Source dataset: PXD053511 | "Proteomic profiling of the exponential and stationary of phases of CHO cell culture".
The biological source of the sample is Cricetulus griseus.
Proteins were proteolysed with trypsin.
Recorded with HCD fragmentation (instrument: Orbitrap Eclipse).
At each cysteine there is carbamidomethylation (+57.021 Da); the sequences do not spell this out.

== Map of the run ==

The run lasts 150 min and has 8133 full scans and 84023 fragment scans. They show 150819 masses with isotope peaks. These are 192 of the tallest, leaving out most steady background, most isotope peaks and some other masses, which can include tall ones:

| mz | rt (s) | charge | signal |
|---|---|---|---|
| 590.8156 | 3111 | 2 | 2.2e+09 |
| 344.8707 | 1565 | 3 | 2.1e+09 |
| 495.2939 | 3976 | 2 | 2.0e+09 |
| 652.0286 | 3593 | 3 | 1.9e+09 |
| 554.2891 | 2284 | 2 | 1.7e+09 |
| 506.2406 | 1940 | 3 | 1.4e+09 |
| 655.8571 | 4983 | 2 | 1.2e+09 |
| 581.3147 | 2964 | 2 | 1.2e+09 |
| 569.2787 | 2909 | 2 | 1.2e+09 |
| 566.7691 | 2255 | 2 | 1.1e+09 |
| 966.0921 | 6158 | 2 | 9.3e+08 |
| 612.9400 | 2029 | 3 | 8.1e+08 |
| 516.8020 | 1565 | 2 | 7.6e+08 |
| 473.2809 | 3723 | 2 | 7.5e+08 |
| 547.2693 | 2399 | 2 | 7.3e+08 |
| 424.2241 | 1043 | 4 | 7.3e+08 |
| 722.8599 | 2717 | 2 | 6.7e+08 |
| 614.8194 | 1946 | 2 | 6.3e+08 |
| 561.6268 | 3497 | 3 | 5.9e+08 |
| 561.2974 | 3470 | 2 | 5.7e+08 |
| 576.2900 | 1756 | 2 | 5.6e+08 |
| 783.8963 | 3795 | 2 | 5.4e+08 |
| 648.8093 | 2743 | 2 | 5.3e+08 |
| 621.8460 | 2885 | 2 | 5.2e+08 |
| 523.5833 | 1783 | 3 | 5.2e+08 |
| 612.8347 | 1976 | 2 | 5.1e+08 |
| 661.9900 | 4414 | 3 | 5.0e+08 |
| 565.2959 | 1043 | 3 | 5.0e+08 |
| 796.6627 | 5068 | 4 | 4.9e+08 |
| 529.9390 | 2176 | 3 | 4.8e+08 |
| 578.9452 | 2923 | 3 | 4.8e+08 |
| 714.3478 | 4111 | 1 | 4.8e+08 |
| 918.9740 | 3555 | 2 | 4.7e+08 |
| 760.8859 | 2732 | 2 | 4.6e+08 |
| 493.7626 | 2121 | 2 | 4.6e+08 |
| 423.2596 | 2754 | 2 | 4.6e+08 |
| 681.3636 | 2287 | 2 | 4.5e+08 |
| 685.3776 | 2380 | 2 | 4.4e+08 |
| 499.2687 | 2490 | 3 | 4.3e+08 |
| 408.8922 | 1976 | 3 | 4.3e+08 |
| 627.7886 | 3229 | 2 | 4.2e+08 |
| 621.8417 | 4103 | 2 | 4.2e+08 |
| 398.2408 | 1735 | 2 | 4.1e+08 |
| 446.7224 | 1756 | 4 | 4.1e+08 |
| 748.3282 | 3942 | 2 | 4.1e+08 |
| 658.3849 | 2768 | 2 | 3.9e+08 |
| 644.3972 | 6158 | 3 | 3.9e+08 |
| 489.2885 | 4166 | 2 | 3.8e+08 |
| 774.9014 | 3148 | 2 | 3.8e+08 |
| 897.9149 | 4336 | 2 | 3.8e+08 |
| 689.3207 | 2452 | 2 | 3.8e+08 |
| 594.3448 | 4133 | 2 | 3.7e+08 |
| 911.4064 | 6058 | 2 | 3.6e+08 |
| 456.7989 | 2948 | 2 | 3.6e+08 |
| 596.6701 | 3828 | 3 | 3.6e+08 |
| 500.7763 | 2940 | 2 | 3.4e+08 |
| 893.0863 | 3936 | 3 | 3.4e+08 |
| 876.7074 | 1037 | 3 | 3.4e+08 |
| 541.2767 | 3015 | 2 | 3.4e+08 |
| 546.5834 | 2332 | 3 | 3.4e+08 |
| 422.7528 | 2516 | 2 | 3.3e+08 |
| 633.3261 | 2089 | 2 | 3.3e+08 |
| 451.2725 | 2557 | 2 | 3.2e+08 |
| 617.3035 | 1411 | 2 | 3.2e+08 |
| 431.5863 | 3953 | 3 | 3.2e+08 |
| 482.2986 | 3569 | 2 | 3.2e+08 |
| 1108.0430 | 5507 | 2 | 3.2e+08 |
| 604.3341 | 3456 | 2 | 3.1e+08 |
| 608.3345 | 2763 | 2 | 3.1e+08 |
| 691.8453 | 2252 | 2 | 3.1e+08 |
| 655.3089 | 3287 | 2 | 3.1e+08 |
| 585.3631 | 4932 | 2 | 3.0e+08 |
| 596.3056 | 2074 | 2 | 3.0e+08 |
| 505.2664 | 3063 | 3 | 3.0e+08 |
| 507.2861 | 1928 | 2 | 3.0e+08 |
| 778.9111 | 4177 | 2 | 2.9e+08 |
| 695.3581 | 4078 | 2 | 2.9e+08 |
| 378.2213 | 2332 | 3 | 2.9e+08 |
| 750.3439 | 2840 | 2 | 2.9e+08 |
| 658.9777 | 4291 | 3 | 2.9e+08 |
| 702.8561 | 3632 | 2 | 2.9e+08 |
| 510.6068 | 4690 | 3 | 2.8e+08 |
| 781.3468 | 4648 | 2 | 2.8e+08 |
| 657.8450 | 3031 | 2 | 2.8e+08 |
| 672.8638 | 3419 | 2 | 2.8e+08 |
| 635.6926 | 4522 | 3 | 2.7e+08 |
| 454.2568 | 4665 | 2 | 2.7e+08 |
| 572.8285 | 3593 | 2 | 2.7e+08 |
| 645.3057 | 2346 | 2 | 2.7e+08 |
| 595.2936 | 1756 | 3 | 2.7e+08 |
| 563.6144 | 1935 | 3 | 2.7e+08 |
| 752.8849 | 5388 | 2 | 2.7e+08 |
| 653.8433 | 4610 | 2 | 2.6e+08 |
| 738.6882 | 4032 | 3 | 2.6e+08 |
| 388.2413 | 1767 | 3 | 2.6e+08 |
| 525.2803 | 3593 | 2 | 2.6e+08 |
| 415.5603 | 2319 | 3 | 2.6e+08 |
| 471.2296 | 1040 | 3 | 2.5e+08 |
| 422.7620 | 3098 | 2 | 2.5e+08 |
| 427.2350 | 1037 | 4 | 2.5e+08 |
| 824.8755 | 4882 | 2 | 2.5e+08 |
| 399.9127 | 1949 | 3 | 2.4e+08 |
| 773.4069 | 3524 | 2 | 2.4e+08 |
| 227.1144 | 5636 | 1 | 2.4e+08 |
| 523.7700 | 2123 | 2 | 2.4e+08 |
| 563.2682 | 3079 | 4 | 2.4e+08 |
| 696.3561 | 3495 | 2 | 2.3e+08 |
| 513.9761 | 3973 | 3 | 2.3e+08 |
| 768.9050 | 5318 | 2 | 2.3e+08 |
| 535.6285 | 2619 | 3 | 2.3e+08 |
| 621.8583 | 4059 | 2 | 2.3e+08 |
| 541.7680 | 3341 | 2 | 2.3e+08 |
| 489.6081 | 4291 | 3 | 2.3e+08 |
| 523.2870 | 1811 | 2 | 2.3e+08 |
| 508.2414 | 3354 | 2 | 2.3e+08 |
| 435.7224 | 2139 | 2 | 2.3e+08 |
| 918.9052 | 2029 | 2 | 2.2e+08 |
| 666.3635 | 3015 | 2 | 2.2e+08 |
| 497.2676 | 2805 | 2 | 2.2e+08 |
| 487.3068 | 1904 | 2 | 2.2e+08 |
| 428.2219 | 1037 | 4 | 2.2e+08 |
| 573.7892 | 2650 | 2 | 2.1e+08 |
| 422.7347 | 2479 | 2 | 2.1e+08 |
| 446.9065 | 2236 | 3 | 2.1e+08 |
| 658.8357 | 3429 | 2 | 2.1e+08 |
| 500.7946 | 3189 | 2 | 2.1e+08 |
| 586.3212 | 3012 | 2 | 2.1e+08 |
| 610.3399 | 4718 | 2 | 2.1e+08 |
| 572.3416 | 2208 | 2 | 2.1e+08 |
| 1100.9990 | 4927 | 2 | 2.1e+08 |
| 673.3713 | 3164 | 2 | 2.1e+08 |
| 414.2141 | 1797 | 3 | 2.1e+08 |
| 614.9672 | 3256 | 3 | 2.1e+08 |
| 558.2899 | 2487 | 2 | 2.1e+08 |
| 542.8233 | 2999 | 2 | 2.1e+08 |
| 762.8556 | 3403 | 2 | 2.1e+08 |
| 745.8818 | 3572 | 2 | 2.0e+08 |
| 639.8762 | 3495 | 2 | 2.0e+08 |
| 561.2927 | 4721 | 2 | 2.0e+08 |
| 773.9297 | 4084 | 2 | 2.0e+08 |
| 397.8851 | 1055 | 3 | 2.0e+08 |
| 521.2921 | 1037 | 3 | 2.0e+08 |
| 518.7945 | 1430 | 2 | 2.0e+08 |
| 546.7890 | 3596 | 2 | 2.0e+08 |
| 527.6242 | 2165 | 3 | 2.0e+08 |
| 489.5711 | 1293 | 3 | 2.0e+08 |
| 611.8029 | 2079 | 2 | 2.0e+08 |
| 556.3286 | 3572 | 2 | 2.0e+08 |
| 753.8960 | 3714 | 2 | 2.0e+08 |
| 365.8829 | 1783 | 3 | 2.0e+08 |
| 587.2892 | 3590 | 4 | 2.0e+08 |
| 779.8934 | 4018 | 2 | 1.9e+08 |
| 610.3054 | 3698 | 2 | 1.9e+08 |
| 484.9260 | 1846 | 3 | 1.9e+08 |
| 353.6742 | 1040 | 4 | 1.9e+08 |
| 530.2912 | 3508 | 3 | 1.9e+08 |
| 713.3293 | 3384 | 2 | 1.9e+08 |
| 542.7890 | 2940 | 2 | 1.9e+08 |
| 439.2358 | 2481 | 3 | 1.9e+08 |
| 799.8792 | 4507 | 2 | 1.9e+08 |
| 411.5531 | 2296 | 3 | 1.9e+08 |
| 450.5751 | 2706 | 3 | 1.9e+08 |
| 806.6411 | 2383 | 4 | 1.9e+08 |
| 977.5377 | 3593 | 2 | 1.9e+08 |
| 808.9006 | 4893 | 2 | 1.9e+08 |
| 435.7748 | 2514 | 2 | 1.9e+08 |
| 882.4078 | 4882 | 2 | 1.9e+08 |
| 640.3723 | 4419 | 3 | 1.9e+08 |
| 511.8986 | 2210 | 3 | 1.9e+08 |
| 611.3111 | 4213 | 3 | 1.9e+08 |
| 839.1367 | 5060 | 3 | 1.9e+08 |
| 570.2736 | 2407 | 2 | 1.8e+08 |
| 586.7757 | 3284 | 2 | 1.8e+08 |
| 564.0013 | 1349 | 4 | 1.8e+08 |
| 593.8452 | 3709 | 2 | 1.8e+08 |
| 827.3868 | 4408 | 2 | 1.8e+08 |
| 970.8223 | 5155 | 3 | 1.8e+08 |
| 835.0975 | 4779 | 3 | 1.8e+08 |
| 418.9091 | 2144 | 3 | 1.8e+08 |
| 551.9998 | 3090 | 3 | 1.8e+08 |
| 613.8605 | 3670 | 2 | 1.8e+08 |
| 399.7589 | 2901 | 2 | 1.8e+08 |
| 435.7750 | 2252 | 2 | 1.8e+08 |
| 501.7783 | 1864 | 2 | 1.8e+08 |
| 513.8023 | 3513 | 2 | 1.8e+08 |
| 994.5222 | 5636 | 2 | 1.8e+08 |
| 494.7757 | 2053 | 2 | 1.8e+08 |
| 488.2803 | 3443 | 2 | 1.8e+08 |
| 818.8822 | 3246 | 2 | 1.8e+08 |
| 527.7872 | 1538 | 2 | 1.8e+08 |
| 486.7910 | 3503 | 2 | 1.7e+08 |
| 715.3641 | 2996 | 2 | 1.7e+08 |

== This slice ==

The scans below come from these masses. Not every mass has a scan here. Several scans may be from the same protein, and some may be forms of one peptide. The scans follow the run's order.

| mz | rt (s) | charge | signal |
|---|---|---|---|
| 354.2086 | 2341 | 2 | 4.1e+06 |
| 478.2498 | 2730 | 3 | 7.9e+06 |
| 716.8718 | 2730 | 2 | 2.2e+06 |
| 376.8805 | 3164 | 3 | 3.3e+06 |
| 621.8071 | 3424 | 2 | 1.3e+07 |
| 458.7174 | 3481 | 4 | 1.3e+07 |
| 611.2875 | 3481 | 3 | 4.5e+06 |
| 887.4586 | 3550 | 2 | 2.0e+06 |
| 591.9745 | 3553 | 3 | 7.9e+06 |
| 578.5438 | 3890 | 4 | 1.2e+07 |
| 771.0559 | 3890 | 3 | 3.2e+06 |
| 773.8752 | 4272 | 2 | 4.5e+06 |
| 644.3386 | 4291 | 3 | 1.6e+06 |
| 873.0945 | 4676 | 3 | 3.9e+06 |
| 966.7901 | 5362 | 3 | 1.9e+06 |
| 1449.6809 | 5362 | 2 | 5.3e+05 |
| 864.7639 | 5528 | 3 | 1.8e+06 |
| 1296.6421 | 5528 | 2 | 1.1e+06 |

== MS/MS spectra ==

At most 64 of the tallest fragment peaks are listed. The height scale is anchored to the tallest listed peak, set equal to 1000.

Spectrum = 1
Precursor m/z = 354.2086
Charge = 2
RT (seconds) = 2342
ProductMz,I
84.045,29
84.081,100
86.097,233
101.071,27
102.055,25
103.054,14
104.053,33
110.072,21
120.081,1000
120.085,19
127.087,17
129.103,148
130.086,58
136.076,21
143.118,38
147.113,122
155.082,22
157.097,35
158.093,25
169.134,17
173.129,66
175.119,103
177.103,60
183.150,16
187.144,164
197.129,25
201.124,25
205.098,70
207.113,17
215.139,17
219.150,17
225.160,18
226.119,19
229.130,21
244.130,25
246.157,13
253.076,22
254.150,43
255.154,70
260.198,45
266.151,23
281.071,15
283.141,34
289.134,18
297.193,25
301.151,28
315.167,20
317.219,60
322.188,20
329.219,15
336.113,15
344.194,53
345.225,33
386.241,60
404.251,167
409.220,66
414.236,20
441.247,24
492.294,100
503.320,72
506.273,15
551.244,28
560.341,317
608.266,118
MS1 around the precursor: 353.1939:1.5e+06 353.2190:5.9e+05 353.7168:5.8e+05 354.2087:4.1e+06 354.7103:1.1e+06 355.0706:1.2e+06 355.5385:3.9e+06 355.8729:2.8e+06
Interpreted peaks:
147.11,y1 +K
260.20,y2 +L
317.22,y3 +G
404.25,y4 +S
503.32,y5 +V
560.34,y6 +G
205.10,b2 +FG
129.10,y1-H2O
130.09,y1-NH3
386.24,y4-H2O
177.10,a2
157.10,internal-GV
226.12,internal-GVS-H2O
244.13,internal-GVS
301.15,internal-GVSG
84.08,imm K-NH3
86.10,imm L/I
120.08,imm F
Best match: FGVSGLK (near certain)
From: Neuroblast differentiation-associated protein AHNAK isoform X20 (Ahnak, A0A9J7GVT0)

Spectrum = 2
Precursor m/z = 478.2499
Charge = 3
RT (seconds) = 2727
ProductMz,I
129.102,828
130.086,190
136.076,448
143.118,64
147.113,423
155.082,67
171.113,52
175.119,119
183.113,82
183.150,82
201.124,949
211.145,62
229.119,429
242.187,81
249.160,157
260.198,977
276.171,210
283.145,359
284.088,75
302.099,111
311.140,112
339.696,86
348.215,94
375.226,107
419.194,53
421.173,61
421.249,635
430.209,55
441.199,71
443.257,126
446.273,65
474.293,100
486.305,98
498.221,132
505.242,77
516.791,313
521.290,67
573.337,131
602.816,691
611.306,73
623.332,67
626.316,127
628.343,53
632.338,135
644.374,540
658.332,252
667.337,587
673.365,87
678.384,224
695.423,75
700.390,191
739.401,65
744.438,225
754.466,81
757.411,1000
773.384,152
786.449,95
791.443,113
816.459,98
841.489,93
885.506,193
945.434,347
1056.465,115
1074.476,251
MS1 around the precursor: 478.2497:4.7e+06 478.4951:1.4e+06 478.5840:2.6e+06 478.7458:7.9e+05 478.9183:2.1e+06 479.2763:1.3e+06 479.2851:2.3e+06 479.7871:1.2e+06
Interpreted peaks:
147.11,y1 +K
260.20,y2 +I
375.23,y3 +D
474.29,y4 +V
700.39,y6 +PE
757.41,y7 +G
885.51,y8 +K
443.26,y8++
516.79,y9++ +F
602.82,y11++ +GD
667.34,y12++ +E
229.12,b2 +VE
129.10,y1-H2O
130.09,y1-NH3
242.19,y2-H2O
739.40,y7-H2O
201.12,a2
155.08,internal-GP
276.17,internal-FK
284.09,internal-EGD-H2O
302.10,internal-EGD
441.20,internal-PEVD
Best match: VEGDFKGPEVDIK (near certain)
From: Neuroblast differentiation-associated protein AHNAK isoform X20 (Ahnak, A0A9J7GVT0)
Probably co-isolated: YFASPTLR (2+), giving y1 175.12, b2 311.14, y4 486.31, y5 573.34, y6 644.37, y7 791.44

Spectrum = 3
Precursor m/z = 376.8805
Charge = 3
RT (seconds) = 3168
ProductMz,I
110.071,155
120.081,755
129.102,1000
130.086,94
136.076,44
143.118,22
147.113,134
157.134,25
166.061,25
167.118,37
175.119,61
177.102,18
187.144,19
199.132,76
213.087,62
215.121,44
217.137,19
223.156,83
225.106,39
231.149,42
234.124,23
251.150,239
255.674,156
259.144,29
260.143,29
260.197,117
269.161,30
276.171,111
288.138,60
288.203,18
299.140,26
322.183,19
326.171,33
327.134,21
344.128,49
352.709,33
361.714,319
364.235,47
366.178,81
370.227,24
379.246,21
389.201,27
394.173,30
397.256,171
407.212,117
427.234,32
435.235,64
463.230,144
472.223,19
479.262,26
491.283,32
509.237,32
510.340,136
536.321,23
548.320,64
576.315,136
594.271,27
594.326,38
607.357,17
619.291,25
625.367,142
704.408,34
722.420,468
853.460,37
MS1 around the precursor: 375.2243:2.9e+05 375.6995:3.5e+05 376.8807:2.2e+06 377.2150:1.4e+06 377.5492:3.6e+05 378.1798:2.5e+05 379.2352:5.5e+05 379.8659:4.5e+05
Interpreted peaks:
147.11,y1 +K
260.20,y2 +L
397.26,y3 +H
199.13,y3++
510.34,y4 +L
255.67,y4++
625.37,y5 +D
722.42,y6 +P
361.71,y6++
853.46,y7 +M
427.23,y7++
491.28,y8++ +K
276.17,b2 +FK
407.21,b3 +M
619.29,b5 +PD
129.10,y1-H2O
130.09,y1-NH3
379.25,y3-H2O
607.36,y5-H2O
704.41,y6-H2O
352.71,y6-H2O++
259.14,b2-NH3
389.20,b3-H2O
213.09,internal-PD
223.16,internal-LH-CO
251.15,internal-LH
260.14,internal-KM
326.17,internal-PDL
344.13,internal-MPD
364.24,internal-LHL
366.18,internal-DLH
463.23,internal-PDLH
472.22,internal-KMPD
479.26,internal-DLHL
576.32,internal-PDLHL
110.07,imm H
120.08,imm F
Best match: FKMPDLHLK (near certain)
From: Neuroblast differentiation-associated protein AHNAK isoform X20 (Ahnak, A0A9J7GVT0)

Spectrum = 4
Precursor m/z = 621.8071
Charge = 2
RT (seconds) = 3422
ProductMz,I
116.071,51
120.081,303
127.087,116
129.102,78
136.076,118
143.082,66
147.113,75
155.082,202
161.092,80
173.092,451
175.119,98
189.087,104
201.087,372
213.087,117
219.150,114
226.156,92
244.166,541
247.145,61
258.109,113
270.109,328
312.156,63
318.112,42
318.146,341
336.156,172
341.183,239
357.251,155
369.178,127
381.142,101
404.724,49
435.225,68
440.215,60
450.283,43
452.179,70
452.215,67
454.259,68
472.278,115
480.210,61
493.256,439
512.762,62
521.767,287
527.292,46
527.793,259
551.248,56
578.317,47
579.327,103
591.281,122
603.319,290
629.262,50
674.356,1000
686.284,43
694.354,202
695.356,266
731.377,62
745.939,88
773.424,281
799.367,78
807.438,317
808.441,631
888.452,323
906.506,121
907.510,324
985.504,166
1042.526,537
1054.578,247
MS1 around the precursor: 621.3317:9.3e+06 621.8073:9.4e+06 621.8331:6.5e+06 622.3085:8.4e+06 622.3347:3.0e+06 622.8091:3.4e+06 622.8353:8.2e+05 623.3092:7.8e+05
Interpreted peaks:
147.11,y1 +K
244.17,y2 +P
357.25,y3 +L
472.28,y4 +D
603.32,y5 +M
674.36,y6 +A
773.42,y7 +V
888.45,y8 +D
985.50,y9 +P
493.26,y9++
1042.53,y10 +G
521.77,y10++
201.09,b2 +AE
258.11,b3 +G
129.10,y1-H2O
226.16,y2-H2O
512.76,y10-H2O++
452.18,b5-H2O
551.25,b6-H2O
173.09,a2
127.09,internal-GP-CO
155.08,internal-GP
213.09,internal-PD
270.11,internal-GPD
312.16,internal-PDV
318.11,internal-AMD
369.18,internal-GPDV
629.26,internal-PDVAMD
Best match: AEGPDVAMDLPK (near certain)
From: Neuroblast differentiation-associated protein AHNAK isoform X20 (Ahnak, A0A9J7GVT0)
Probably co-isolated: STFVLDEFKR (2+), giving y1 175.12, b2 189.09, b3 336.16, b4 435.23, y3 450.28, y4 579.33, y5 694.35, y6 807.44, y7 906.51

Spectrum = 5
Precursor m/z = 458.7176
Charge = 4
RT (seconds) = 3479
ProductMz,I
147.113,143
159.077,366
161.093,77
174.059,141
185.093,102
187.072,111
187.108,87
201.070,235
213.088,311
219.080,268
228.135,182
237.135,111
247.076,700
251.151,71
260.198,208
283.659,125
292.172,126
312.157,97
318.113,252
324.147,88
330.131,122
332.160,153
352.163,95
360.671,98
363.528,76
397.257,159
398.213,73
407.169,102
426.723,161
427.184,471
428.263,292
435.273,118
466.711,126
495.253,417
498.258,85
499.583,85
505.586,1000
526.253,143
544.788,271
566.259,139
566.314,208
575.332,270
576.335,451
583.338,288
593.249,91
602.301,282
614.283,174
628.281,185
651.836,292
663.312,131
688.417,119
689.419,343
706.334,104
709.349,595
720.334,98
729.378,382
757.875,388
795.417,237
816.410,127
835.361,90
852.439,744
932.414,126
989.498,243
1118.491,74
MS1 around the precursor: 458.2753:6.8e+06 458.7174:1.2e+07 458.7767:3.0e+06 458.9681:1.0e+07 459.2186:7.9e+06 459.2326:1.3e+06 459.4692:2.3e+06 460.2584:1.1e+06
Interpreted peaks:
147.11,y1 +K
260.20,y2 +L
397.26,y3 +H
583.34,y4 +W
292.17,y4++
795.42,y6 +PD
398.21,y6++
852.44,y7 +G
426.72,y7++
989.50,y8 +H
495.25,y8++
544.79,y9++ +V
363.53,y9+++
602.30,y10++ +D
651.84,y11++ +V
709.35,y12++ +D
757.88,y13++ +P
505.59,y13+++
247.08,b2 +MD
318.11,b3 +A
566.31,y4-NH3
283.66,y4-NH3++
219.08,a2
159.08,internal-DA-CO
185.09,internal-PD-CO
187.07,internal-DA
213.09,internal-PD
237.14,internal-VH
251.15,internal-HL
312.16,internal-PDV
324.15,internal-WH
330.13,internal-DVD
352.16,internal-DVH
407.17,internal-HGPD
427.18,internal-PDVD
526.25,internal-PDVDV
663.31,internal-PDVDVH
Best match: MDAPDVDVHGPDWHLK (near certain)
From: Neuroblast differentiation-associated protein AHNAK isoform X20 (Ahnak, A0A9J7GVT0)
Probably co-isolated: AGVIFPVGR (2+), giving b3 228.14, y4 428.26, y5 575.33, y6 688.42

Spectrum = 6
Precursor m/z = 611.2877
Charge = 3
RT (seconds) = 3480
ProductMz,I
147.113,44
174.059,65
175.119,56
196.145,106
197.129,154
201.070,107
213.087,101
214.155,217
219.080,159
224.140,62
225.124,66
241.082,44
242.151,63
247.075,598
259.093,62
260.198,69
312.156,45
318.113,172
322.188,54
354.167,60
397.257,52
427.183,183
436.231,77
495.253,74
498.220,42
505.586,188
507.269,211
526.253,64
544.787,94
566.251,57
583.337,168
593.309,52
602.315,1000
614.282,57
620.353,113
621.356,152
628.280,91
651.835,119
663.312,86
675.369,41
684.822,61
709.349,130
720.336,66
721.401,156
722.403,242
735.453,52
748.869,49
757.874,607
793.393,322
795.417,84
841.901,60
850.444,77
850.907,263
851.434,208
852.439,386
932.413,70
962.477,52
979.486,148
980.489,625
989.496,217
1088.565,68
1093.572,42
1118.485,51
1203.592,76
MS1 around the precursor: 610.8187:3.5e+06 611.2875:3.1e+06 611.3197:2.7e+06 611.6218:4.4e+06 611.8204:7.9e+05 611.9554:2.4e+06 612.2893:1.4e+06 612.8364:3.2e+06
The same neutral mass as scan 5, at another charge and at about the same time. Shared peaks include scan 5's y7, y8, y8++, y9++, y11++, y12++, y13++ and y13+++.
Interpreted peaks:
147.11,y1 +K
260.20,y2 +L
397.26,y3 +H
583.34,y4 +W
795.42,y6 +PD
852.44,y7 +G
989.50,y8 +H
495.25,y8++
1088.57,y9 +V
544.79,y9++
1203.59,y10 +D
651.84,y11++ +V
709.35,y12++ +D
757.87,y13++ +P
505.59,y13+++
793.39,y14++ +A
850.91,y15++ +D
247.08,b2 +MD
318.11,b3 +A
748.87,y13-H2O++
841.90,y15-H2O++
219.08,a2
213.09,internal-PD
312.16,internal-PDV
427.18,internal-PDVD
526.25,internal-PDVDV
663.31,internal-PDVDVH
Best match: MDAPDVDVHGPDWHLK (near certain)
From: Neuroblast differentiation-associated protein AHNAK isoform X20 (Ahnak, A0A9J7GVT0)
Probably co-isolated: QIEETLANFR (2+), giving y1 175.12, b2 242.15, y2 322.19, y3 436.23, y4 507.27, y5 620.35, y6 721.40, y7 850.44, y8 979.49

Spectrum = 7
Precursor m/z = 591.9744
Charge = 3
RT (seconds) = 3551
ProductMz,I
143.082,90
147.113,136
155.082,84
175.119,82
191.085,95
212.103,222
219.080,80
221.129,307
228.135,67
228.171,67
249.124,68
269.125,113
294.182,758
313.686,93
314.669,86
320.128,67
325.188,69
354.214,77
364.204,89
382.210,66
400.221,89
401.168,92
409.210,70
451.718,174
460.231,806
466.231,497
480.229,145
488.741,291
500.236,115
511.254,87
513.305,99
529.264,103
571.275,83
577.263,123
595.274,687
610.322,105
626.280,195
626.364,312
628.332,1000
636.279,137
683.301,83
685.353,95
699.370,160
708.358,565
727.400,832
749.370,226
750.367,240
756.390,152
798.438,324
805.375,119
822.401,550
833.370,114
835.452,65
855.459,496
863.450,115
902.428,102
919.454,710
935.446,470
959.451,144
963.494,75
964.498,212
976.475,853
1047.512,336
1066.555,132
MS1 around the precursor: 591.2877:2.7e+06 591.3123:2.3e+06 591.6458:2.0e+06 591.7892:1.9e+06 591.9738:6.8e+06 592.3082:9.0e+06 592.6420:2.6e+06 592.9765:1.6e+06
Interpreted peaks:
147.11,y1 +K
294.18,y2 +F
409.21,y3 +D
466.23,y4 +G
595.27,y5 +E
708.36,y6 +L
822.40,y7 +N
919.45,y8 +P
460.23,y8++
976.48,y9 +G
488.74,y9++
1047.51,y10 +A
228.17,b2 +VK
400.22,b4 +GD
513.31,b5 +L
628.33,b6 +D
314.67,b6++
727.40,b7 +V
364.20,b7++
798.44,b8 +A
855.46,b9 +G
1066.56,b11 +PN
577.26,y5-H2O
805.38,y7-NH3
902.43,y8-NH3
451.72,y8-NH3++
959.45,y9-NH3
480.23,y9-NH3++
382.21,b4-H2O
610.32,b6-H2O
155.08,internal-GP
212.10,internal-PN
228.14,internal-NL
269.13,internal-GPN
325.19,internal-PNL
401.17,internal-GDLD
511.25,internal-PNLEG
626.28,internal-PNLEGD
Best match: VKGDLDVAGPNLEGDFK (near certain)
From: Neuroblast differentiation-associated protein AHNAK isoform X20 (Ahnak, A0A9J7GVT0)

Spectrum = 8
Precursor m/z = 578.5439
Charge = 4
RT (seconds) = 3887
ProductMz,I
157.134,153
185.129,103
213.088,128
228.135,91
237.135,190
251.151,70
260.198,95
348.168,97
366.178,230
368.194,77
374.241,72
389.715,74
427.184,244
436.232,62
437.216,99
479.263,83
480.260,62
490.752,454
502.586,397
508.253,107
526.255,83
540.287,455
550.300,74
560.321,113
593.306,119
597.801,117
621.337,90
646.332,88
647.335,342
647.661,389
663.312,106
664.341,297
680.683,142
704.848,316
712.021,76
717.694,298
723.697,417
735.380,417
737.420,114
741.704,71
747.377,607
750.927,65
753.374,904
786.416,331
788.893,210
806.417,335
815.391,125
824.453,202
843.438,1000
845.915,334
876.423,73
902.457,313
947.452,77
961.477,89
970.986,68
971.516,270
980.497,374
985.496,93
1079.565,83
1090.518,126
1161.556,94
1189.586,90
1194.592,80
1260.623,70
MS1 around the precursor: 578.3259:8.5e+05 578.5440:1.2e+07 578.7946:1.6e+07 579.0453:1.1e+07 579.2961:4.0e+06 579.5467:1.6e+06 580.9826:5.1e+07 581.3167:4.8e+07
Interpreted peaks:
260.20,y2 +LK
374.24,y3 +N
560.32,y4 +W
786.42,y6 +PE
843.44,y7 +G
980.50,y8 +H
490.75,y8++
1079.57,y9 +V
540.29,y9++
1194.59,y10 +D
597.80,y10++
647.34,y11++ +V
704.85,y12++ +D
753.37,y13++ +P
502.59,y13+++
788.89,y14++ +A
845.92,y15++ +N
902.46,y16++ +L
970.99,y17++ +H
647.66,y17+++
680.68,y18+++ +V
723.70,y19+++ +E
747.38,y20+++ +A
508.25,b5
621.34,b6 +L
735.38,b7 +N
368.19,b7++
806.42,b8 +A
876.42,b17++
480.26,a5
213.09,internal-PD
228.14,internal-LN
237.14,internal-VH
251.15,internal-HL
348.17,internal-EVH-H2O
366.18,internal-EVH
427.18,internal-PDVD
436.23,internal-HLNA
437.22,internal-AEVH
479.26,internal-EVHL
526.26,internal-PDVDV
663.31,internal-PDVDVH
Best match: AAEVHLNAPDVDVHGPEWNLK (near certain)
From: Neuroblast differentiation-associated protein AHNAK isoform X20 (Ahnak, A0A9J7GVT0)

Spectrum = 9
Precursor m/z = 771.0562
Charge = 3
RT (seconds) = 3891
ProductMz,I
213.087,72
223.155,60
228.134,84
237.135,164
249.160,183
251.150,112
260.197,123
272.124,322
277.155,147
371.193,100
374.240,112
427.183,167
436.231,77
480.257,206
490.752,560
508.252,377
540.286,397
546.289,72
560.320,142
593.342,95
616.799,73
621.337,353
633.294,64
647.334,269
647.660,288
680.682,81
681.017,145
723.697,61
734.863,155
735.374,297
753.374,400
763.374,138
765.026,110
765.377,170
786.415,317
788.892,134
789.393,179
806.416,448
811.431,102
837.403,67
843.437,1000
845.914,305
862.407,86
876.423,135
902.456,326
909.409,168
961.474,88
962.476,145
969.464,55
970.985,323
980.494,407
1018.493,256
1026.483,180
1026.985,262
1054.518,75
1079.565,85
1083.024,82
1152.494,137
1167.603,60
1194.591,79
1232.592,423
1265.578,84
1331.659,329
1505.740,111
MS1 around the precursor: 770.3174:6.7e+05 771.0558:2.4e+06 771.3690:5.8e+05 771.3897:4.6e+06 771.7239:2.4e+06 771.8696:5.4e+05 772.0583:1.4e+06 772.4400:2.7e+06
Same neutral mass as scan 8, in a different charge state and at about the same time. The peaks in common include that scan's y11++, y13++, y14++, y15++, y16++, y17++, y18+++ and y19+++.
Interpreted peaks:
260.20,y2 +LK
374.24,y3 +N
560.32,y4 +W
786.42,y6 +PE
843.44,y7 +G
980.49,y8 +H
490.75,y8++
1079.57,y9 +V
540.29,y9++
1194.59,y10 +D
647.33,y11++ +V
1505.74,y13 +PD
753.37,y13++
788.89,y14++ +A
845.91,y15++ +N
902.46,y16++ +L
970.99,y17++ +H
680.68,y18+++ +V
723.70,y19+++ +E
272.12,b3 +AAE
371.19,b4 +V
508.25,b5 +H
621.34,b6 +L
735.37,b7 +N
806.42,b8 +A
1018.49,b10 +PD
1232.59,b12 +VD
616.80,b12++
1331.66,b13 +V
734.86,b14++ +H
763.37,b15++ +G
876.42,b17++ +PE
969.46,b18++ +W
1026.48,b19++ +N
1083.02,b20++ +L
837.40,y15-NH3++
789.39,b8-NH3
480.26,a5
593.34,a6
765.38,precursor-NH3+++
213.09,internal-PD
223.16,internal-HL-CO
228.13,internal-LN
237.14,internal-VH
251.15,internal-HL
427.18,internal-PDVD
436.23,internal-HLNA
681.02,y18+++ isotope
1026.99,b19++ isotope
Best match: AAEVHLNAPDVDVHGPEWNLK (near certain)
From: Neuroblast differentiation-associated protein AHNAK isoform X20 (Ahnak, A0A9J7GVT0)

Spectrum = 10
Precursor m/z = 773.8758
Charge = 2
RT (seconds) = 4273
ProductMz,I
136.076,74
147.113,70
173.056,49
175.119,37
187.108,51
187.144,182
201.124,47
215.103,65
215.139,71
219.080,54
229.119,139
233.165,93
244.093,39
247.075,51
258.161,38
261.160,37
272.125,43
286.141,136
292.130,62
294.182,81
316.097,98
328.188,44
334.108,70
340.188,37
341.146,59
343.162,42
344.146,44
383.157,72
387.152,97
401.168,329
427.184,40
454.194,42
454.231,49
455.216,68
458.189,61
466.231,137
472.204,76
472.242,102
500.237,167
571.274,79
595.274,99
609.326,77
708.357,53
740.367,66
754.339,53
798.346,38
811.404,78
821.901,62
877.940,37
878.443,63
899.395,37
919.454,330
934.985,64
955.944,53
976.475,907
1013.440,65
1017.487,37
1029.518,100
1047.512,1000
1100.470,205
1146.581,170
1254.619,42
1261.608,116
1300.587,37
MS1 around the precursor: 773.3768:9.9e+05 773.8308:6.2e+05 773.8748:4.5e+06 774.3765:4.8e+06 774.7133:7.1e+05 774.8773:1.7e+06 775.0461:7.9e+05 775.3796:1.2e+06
Compared with scan 7, this peptide measures about 227.16 Da lighter. The peaks in common include scan 7's y1, y2, y4, y5, y6, y8, y9 and y10. Moved by the same mass: that scan's b4 to 173.06 (b2 here), b5 to 286.14 (b3 here), b6 to 401.17 (b4 here), b7 to 500.24 (b5 here), b8 to 571.27 (b6 here).
Interpreted peaks:
147.11,y1 +K
294.18,y2 +F
466.23,y4 +GD
595.27,y5 +E
708.36,y6 +L
919.45,y8 +PN
976.48,y9 +G
1047.51,y10 +A
1146.58,y11 +V
1261.61,y12 +D
173.06,b2 +GD
286.14,b3 +L
401.17,b4 +D
500.24,b5 +V
571.27,b6 +A
383.16,b4-H2O
472.24,a5
187.11,internal-DV-CO
201.12,internal-DL-CO
215.10,internal-DV
229.12,internal-DL
328.19,internal-LDV
343.16,internal-DVAG
344.15,internal-DLD
454.23,internal-PNLE
Best match: GDLDVAGPNLEGDFK (near certain)
From: Neuroblast differentiation-associated protein AHNAK isoform X20 (Ahnak, A0A9J7GVT0)

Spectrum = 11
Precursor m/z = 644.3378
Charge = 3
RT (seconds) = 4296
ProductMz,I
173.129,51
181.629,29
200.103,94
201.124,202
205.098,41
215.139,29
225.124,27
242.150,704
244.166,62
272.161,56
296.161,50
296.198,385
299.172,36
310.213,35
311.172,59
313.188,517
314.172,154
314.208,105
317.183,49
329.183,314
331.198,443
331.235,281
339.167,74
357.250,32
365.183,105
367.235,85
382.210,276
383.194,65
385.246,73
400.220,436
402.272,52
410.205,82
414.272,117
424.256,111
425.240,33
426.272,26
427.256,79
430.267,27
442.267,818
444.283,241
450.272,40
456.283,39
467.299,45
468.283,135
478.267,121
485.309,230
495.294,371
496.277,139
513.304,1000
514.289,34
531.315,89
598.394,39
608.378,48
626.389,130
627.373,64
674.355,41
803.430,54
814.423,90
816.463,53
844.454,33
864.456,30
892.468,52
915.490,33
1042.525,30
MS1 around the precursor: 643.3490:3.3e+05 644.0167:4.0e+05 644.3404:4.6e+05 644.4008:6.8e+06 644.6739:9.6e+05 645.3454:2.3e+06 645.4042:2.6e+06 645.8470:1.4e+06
Compared with scan 4, this peptide measures about 688.39 Da heavier. Shared peaks include scan 4's y2, y3, y6 and y10.
Interpreted peaks:
244.17,y2 +PK
357.25,y3 +L
674.36,y6 +AMD
1042.53,y10
814.42,y16++
892.47,y18++ +GV
205.10,b2 +FG
Best match: FGVSGLKAEGPDVAMDLPK (very likely)
From: Neuroblast differentiation-associated protein AHNAK isoform X20 (Ahnak, A0A9J7GVT0)

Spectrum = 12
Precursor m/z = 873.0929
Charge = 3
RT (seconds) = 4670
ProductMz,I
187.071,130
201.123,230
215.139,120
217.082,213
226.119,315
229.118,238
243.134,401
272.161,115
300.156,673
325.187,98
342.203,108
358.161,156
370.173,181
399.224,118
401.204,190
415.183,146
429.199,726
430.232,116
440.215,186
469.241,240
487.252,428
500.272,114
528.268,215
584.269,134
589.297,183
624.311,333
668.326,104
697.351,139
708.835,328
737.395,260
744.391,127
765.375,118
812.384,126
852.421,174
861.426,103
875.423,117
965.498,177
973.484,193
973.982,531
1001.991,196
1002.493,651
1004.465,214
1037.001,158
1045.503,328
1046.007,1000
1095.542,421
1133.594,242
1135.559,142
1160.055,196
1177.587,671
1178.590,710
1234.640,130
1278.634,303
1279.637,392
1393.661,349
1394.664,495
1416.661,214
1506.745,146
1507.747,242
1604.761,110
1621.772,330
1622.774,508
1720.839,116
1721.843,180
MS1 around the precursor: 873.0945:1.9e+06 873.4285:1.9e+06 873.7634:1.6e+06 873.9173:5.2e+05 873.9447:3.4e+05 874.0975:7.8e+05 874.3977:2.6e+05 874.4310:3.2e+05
Interpreted peaks:
430.23,y4
487.25,y5 +G
624.31,y6 +H
737.40,y7 +I
852.42,y8 +D
965.50,y9 +I
1177.59,y11 +PD
589.30,y11++
1278.63,y12 +T
1393.66,y13 +D
1506.75,y14 +I
1621.77,y15 +D
1720.84,y16 +V
973.48,y18++ +PQ
1001.99,y19++ +G
1045.50,y20++ +S
187.07,b2 +AD
300.16,b3 +I
429.20,b4 +E
528.27,b5 +V
469.24,y5-H2O
1037.00,y20-NH3++
272.16,a3
401.20,a4
500.27,a5
325.19,internal-PQV
342.20,internal-IEV
358.16,internal-DIE
370.17,internal-SGPQ
440.22,internal-PQVD
668.33,internal-PQVDID
1178.59,y11 isotope
1279.64,y12 isotope
1394.66,y13 isotope
1507.75,y14 isotope
1622.77,y15 isotope
1721.84,y16 isotope
Best match: ADIEVSGPQVDIDTPDIDIHGPEGK (near certain)
From: Neuroblast differentiation-associated protein AHNAK isoform X20 (Ahnak, A0A9J7GVT0)

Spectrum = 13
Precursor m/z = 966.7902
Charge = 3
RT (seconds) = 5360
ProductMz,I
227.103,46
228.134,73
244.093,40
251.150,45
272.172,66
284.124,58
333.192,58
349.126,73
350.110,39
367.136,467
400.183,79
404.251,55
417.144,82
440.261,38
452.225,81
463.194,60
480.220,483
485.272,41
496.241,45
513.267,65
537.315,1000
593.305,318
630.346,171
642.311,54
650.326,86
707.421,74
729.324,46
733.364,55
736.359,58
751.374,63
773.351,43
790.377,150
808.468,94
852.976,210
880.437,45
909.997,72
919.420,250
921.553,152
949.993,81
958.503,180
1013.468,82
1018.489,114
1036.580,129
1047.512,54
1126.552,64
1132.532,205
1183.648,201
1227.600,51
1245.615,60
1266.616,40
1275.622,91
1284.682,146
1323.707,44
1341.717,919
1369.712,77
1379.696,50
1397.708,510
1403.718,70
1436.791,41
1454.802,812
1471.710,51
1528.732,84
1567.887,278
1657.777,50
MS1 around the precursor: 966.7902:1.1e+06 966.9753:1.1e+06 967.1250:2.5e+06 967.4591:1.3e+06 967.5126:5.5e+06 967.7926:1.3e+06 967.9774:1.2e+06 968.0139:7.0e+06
Interpreted peaks:
404.25,y4
630.35,y6 +PE
790.38,y7 +C
919.42,y8 +E
1018.49,y9 +V
1132.53,y10 +N
1245.62,y11 +L
1471.71,y13 +PE
736.36,y13++
1528.73,y14 +G
1657.78,y15 +E
400.18,b4
513.27,b5 +I
642.31,b6 +E
773.35,y7-NH3
1227.60,y11-H2O
496.24,b5-NH3
485.27,a5
Best match: GDINIEGPSMNIEGPELNVECPEGSLK (near certain)
From: Neuroblast differentiation-associated protein AHNAK isoform X20 (Ahnak, A0A9J7GVT0)
Probably co-isolated: DNHLLGTFDLTGIPPAPR (2+), giving y2 272.17, b3 367.14, y4 440.26, b4 480.22, y5 537.32, b5 593.31, b6 650.33, y7 707.42, b7 751.37, y8 808.47, y9 921.55, b9 1013.47, y10 1036.58, b10 1126.55, y11 1183.65, y13 1341.72, b13 1397.71, y14 1454.80, y15 1567.89

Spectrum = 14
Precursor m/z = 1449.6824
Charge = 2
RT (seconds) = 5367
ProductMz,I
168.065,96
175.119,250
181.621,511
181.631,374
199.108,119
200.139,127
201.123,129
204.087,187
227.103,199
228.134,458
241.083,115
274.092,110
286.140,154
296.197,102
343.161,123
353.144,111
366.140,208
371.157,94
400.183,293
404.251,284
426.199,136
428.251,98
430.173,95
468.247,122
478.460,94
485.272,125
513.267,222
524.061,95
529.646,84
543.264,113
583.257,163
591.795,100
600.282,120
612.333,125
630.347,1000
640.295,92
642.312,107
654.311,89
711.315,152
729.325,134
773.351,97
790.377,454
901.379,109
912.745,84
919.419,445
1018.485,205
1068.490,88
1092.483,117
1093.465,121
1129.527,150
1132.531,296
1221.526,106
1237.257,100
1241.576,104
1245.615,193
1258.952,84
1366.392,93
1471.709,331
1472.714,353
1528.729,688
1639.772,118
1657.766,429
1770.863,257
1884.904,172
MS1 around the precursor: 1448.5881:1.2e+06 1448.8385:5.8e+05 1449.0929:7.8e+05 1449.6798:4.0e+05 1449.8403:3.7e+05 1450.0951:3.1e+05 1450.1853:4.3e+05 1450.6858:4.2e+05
The same neutral mass as scan 13, in a different charge state and at about the same time. Recurring here: that scan's y7, y8, y9, y10, y11, y13, y14 and y15.
Interpreted peaks:
404.25,y4
630.35,y6 +PE
790.38,y7 +C
919.42,y8 +E
1018.49,y9 +V
1132.53,y10 +N
1245.62,y11 +L
1471.71,y13 +PE
1528.73,y14 +G
1657.77,y15 +E
1770.86,y16 +I
1884.90,y17 +N
286.14,b3 +GDI
400.18,b4 +N
513.27,b5 +I
642.31,b6 +E
1241.58,b12
612.33,y6-H2O
773.35,y7-NH3
1639.77,y15-H2O
485.27,a5
199.11,internal-PE-CO
200.14,internal-IN-CO
201.12,internal-SL
227.10,internal-PE
228.13,internal-IN
343.16,internal-DIN
371.16,internal-EGPS
430.17,internal-PSMN
1472.71,y13 isotope
Best match: GDINIEGPSMNIEGPELNVECPEGSLK (near certain)
From: Neuroblast differentiation-associated protein AHNAK isoform X20 (Ahnak, A0A9J7GVT0)

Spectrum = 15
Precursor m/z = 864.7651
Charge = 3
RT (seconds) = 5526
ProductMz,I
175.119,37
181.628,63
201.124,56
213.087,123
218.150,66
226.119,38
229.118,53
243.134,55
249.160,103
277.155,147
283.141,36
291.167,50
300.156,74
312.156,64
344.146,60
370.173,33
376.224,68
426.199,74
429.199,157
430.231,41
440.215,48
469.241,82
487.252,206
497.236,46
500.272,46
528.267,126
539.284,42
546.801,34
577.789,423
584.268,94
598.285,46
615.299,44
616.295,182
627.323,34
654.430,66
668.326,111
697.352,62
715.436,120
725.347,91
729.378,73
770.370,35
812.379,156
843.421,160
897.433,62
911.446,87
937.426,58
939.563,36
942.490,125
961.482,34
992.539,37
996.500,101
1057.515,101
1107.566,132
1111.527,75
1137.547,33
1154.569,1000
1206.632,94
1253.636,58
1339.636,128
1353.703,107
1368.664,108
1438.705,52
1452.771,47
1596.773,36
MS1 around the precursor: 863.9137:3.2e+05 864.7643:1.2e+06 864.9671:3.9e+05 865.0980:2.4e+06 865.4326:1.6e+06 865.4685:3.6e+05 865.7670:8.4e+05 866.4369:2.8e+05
Interpreted peaks:
218.15,y2 +AK
430.23,y4 +PD
487.25,y5 +G
616.30,y6 +E
729.38,y7 +I
843.42,y8 +N
942.49,y9 +V
1057.52,y10 +D
1154.57,y11 +P
577.79,y11++
1253.64,y12 +V
627.32,y12++
1368.66,y13 +D
1596.77,y15 +DI
300.16,b3 +ADI
429.20,b4 +E
528.27,b5 +V
615.30,b6 +S
897.43,b9 +GPQ
996.50,b10 +V
1111.53,b11 +D
1339.64,b13 +ID
1438.71,b14 +V
201.12,y2-NH3
469.24,y5-H2O
598.29,y6-H2O
1137.55,y11-NH3
500.27,a5
213.09,internal-PD
226.12,internal-PQ
229.12,internal-DI
243.13,internal-IE
283.14,internal-GPQ
312.16,internal-DVP
344.15,internal-DID
370.17,internal-SGPQ
426.20,internal-PDVN
440.22,internal-PQVD
539.28,internal-PDVNI
668.33,internal-PQVDID
Best match: ADIEVSGPQVDIDVPDVNIEGPDAK (near certain)
From: Neuroblast differentiation-associated protein AHNAK isoform X20 (Ahnak, A0A9J7GVT0)
Probably co-isolated: YIVFVDNYPLTISGK (2+), giving b2 277.16, y3 291.17, b3 376.22, y7 715.44, y9 992.54, y10 1107.57, y11 1206.63, y12 1353.70, y13 1452.77

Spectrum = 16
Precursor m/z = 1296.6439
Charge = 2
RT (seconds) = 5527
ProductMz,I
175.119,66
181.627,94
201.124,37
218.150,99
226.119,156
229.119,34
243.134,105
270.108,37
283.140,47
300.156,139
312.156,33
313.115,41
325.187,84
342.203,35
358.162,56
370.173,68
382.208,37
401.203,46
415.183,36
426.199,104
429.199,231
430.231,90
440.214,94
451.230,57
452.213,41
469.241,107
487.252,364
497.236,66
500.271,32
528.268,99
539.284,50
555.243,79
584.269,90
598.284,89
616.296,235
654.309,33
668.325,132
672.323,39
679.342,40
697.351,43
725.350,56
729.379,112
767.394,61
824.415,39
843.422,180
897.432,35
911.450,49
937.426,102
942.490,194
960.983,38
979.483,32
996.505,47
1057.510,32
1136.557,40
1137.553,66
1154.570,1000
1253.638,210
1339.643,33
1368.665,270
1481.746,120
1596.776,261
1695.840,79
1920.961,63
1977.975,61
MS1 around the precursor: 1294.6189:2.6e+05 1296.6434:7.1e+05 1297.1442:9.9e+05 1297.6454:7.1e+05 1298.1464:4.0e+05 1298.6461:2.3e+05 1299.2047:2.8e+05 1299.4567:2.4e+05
The same neutral mass as scan 15, in a different charge state and at about the same time. Recurring here: scan 15's y7, y8, y9, y10, y11, y12, y13 and y15.
Interpreted peaks:
218.15,y2 +AK
430.23,y4 +PD
487.25,y5 +G
616.30,y6 +E
729.38,y7 +I
843.42,y8 +N
942.49,y9 +V
1057.51,y10 +D
1154.57,y11 +P
1253.64,y12 +V
1368.67,y13 +D
1481.75,y14 +I
1596.78,y15 +D
1695.84,y16 +V
1920.96,y18 +PQ
960.98,y18++
1977.98,y19 +G
300.16,b3 +ADI
429.20,b4 +E
528.27,b5 +V
672.32,b7 +SG
897.43,b9 +PQ
996.51,b10 +V
1339.64,b13 +DID
201.12,y2-NH3
469.24,y5-H2O
598.28,y6-H2O
1136.56,y11-H2O
1137.55,y11-NH3
654.31,b7-H2O
979.48,b10-NH3
401.20,a4
500.27,a5
226.12,internal-PQ
229.12,internal-DI
243.13,internal-IE
270.11,internal-GPD
283.14,internal-GPQ
312.16,internal-DVP
325.19,internal-PQV
342.20,internal-IEV
358.16,internal-DIE
370.17,internal-SGPQ
382.21,internal-GPQV
426.20,internal-PDVN
440.21,internal-PQVD
539.28,internal-PDVNI
668.33,internal-PQVDID
Best match: ADIEVSGPQVDIDVPDVNIEGPDAK (near certain)
From: Neuroblast differentiation-associated protein AHNAK isoform X20 (Ahnak, A0A9J7GVT0)

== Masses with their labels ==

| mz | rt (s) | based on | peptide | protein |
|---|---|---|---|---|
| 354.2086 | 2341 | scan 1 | FGVSGLK | Ahnak |
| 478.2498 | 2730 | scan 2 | VEGDFKGPEVDIK | Ahnak |
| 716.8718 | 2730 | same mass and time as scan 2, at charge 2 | VEGDFKGPEVDIK | Ahnak |
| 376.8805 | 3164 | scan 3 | FKMPDLHLK | Ahnak |
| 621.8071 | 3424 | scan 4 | AEGPDVAMDLPK | Ahnak |
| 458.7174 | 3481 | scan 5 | MDAPDVDVHGPDWHLK | Ahnak |
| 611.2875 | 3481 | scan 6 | MDAPDVDVHGPDWHLK | Ahnak |
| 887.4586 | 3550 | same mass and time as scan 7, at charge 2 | VKGDLDVAGPNLEGDFK | Ahnak |
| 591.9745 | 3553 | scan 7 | VKGDLDVAGPNLEGDFK | Ahnak |
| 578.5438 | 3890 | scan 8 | AAEVHLNAPDVDVHGPEWNLK | Ahnak |
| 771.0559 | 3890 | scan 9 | AAEVHLNAPDVDVHGPEWNLK | Ahnak |
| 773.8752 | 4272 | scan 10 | GDLDVAGPNLEGDFK | Ahnak |
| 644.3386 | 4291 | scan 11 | FGVSGLKAEGPDVAMDLPK | Ahnak |
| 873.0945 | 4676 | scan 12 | ADIEVSGPQVDIDTPDIDIHGPEGK | Ahnak |
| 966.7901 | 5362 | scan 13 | GDINIEGPSMNIEGPELNVECPEGSLK | Ahnak |
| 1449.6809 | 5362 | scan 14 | GDINIEGPSMNIEGPELNVECPEGSLK | Ahnak |
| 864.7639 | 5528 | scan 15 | ADIEVSGPQVDIDVPDVNIEGPDAK | Ahnak |
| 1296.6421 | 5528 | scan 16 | ADIEVSGPQVDIDVPDVNIEGPDAK | Ahnak |

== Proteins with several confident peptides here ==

- Scans 1, 2, 3, 4, 5, 6, 7, 8, 9, 10, 11, 12, 13, 14, 15 and 16: 12 peptides of Neuroblast differentiation-associated protein AHNAK isoform X20 (Ahnak, A0A9J7GVT0). These scans cover residues 3244-3260, 3268-3288, 3297-3342, 3399-3414, 3442-3466, 3896-3920, 3926-3934 and 3963-3975 of its 5551 residues.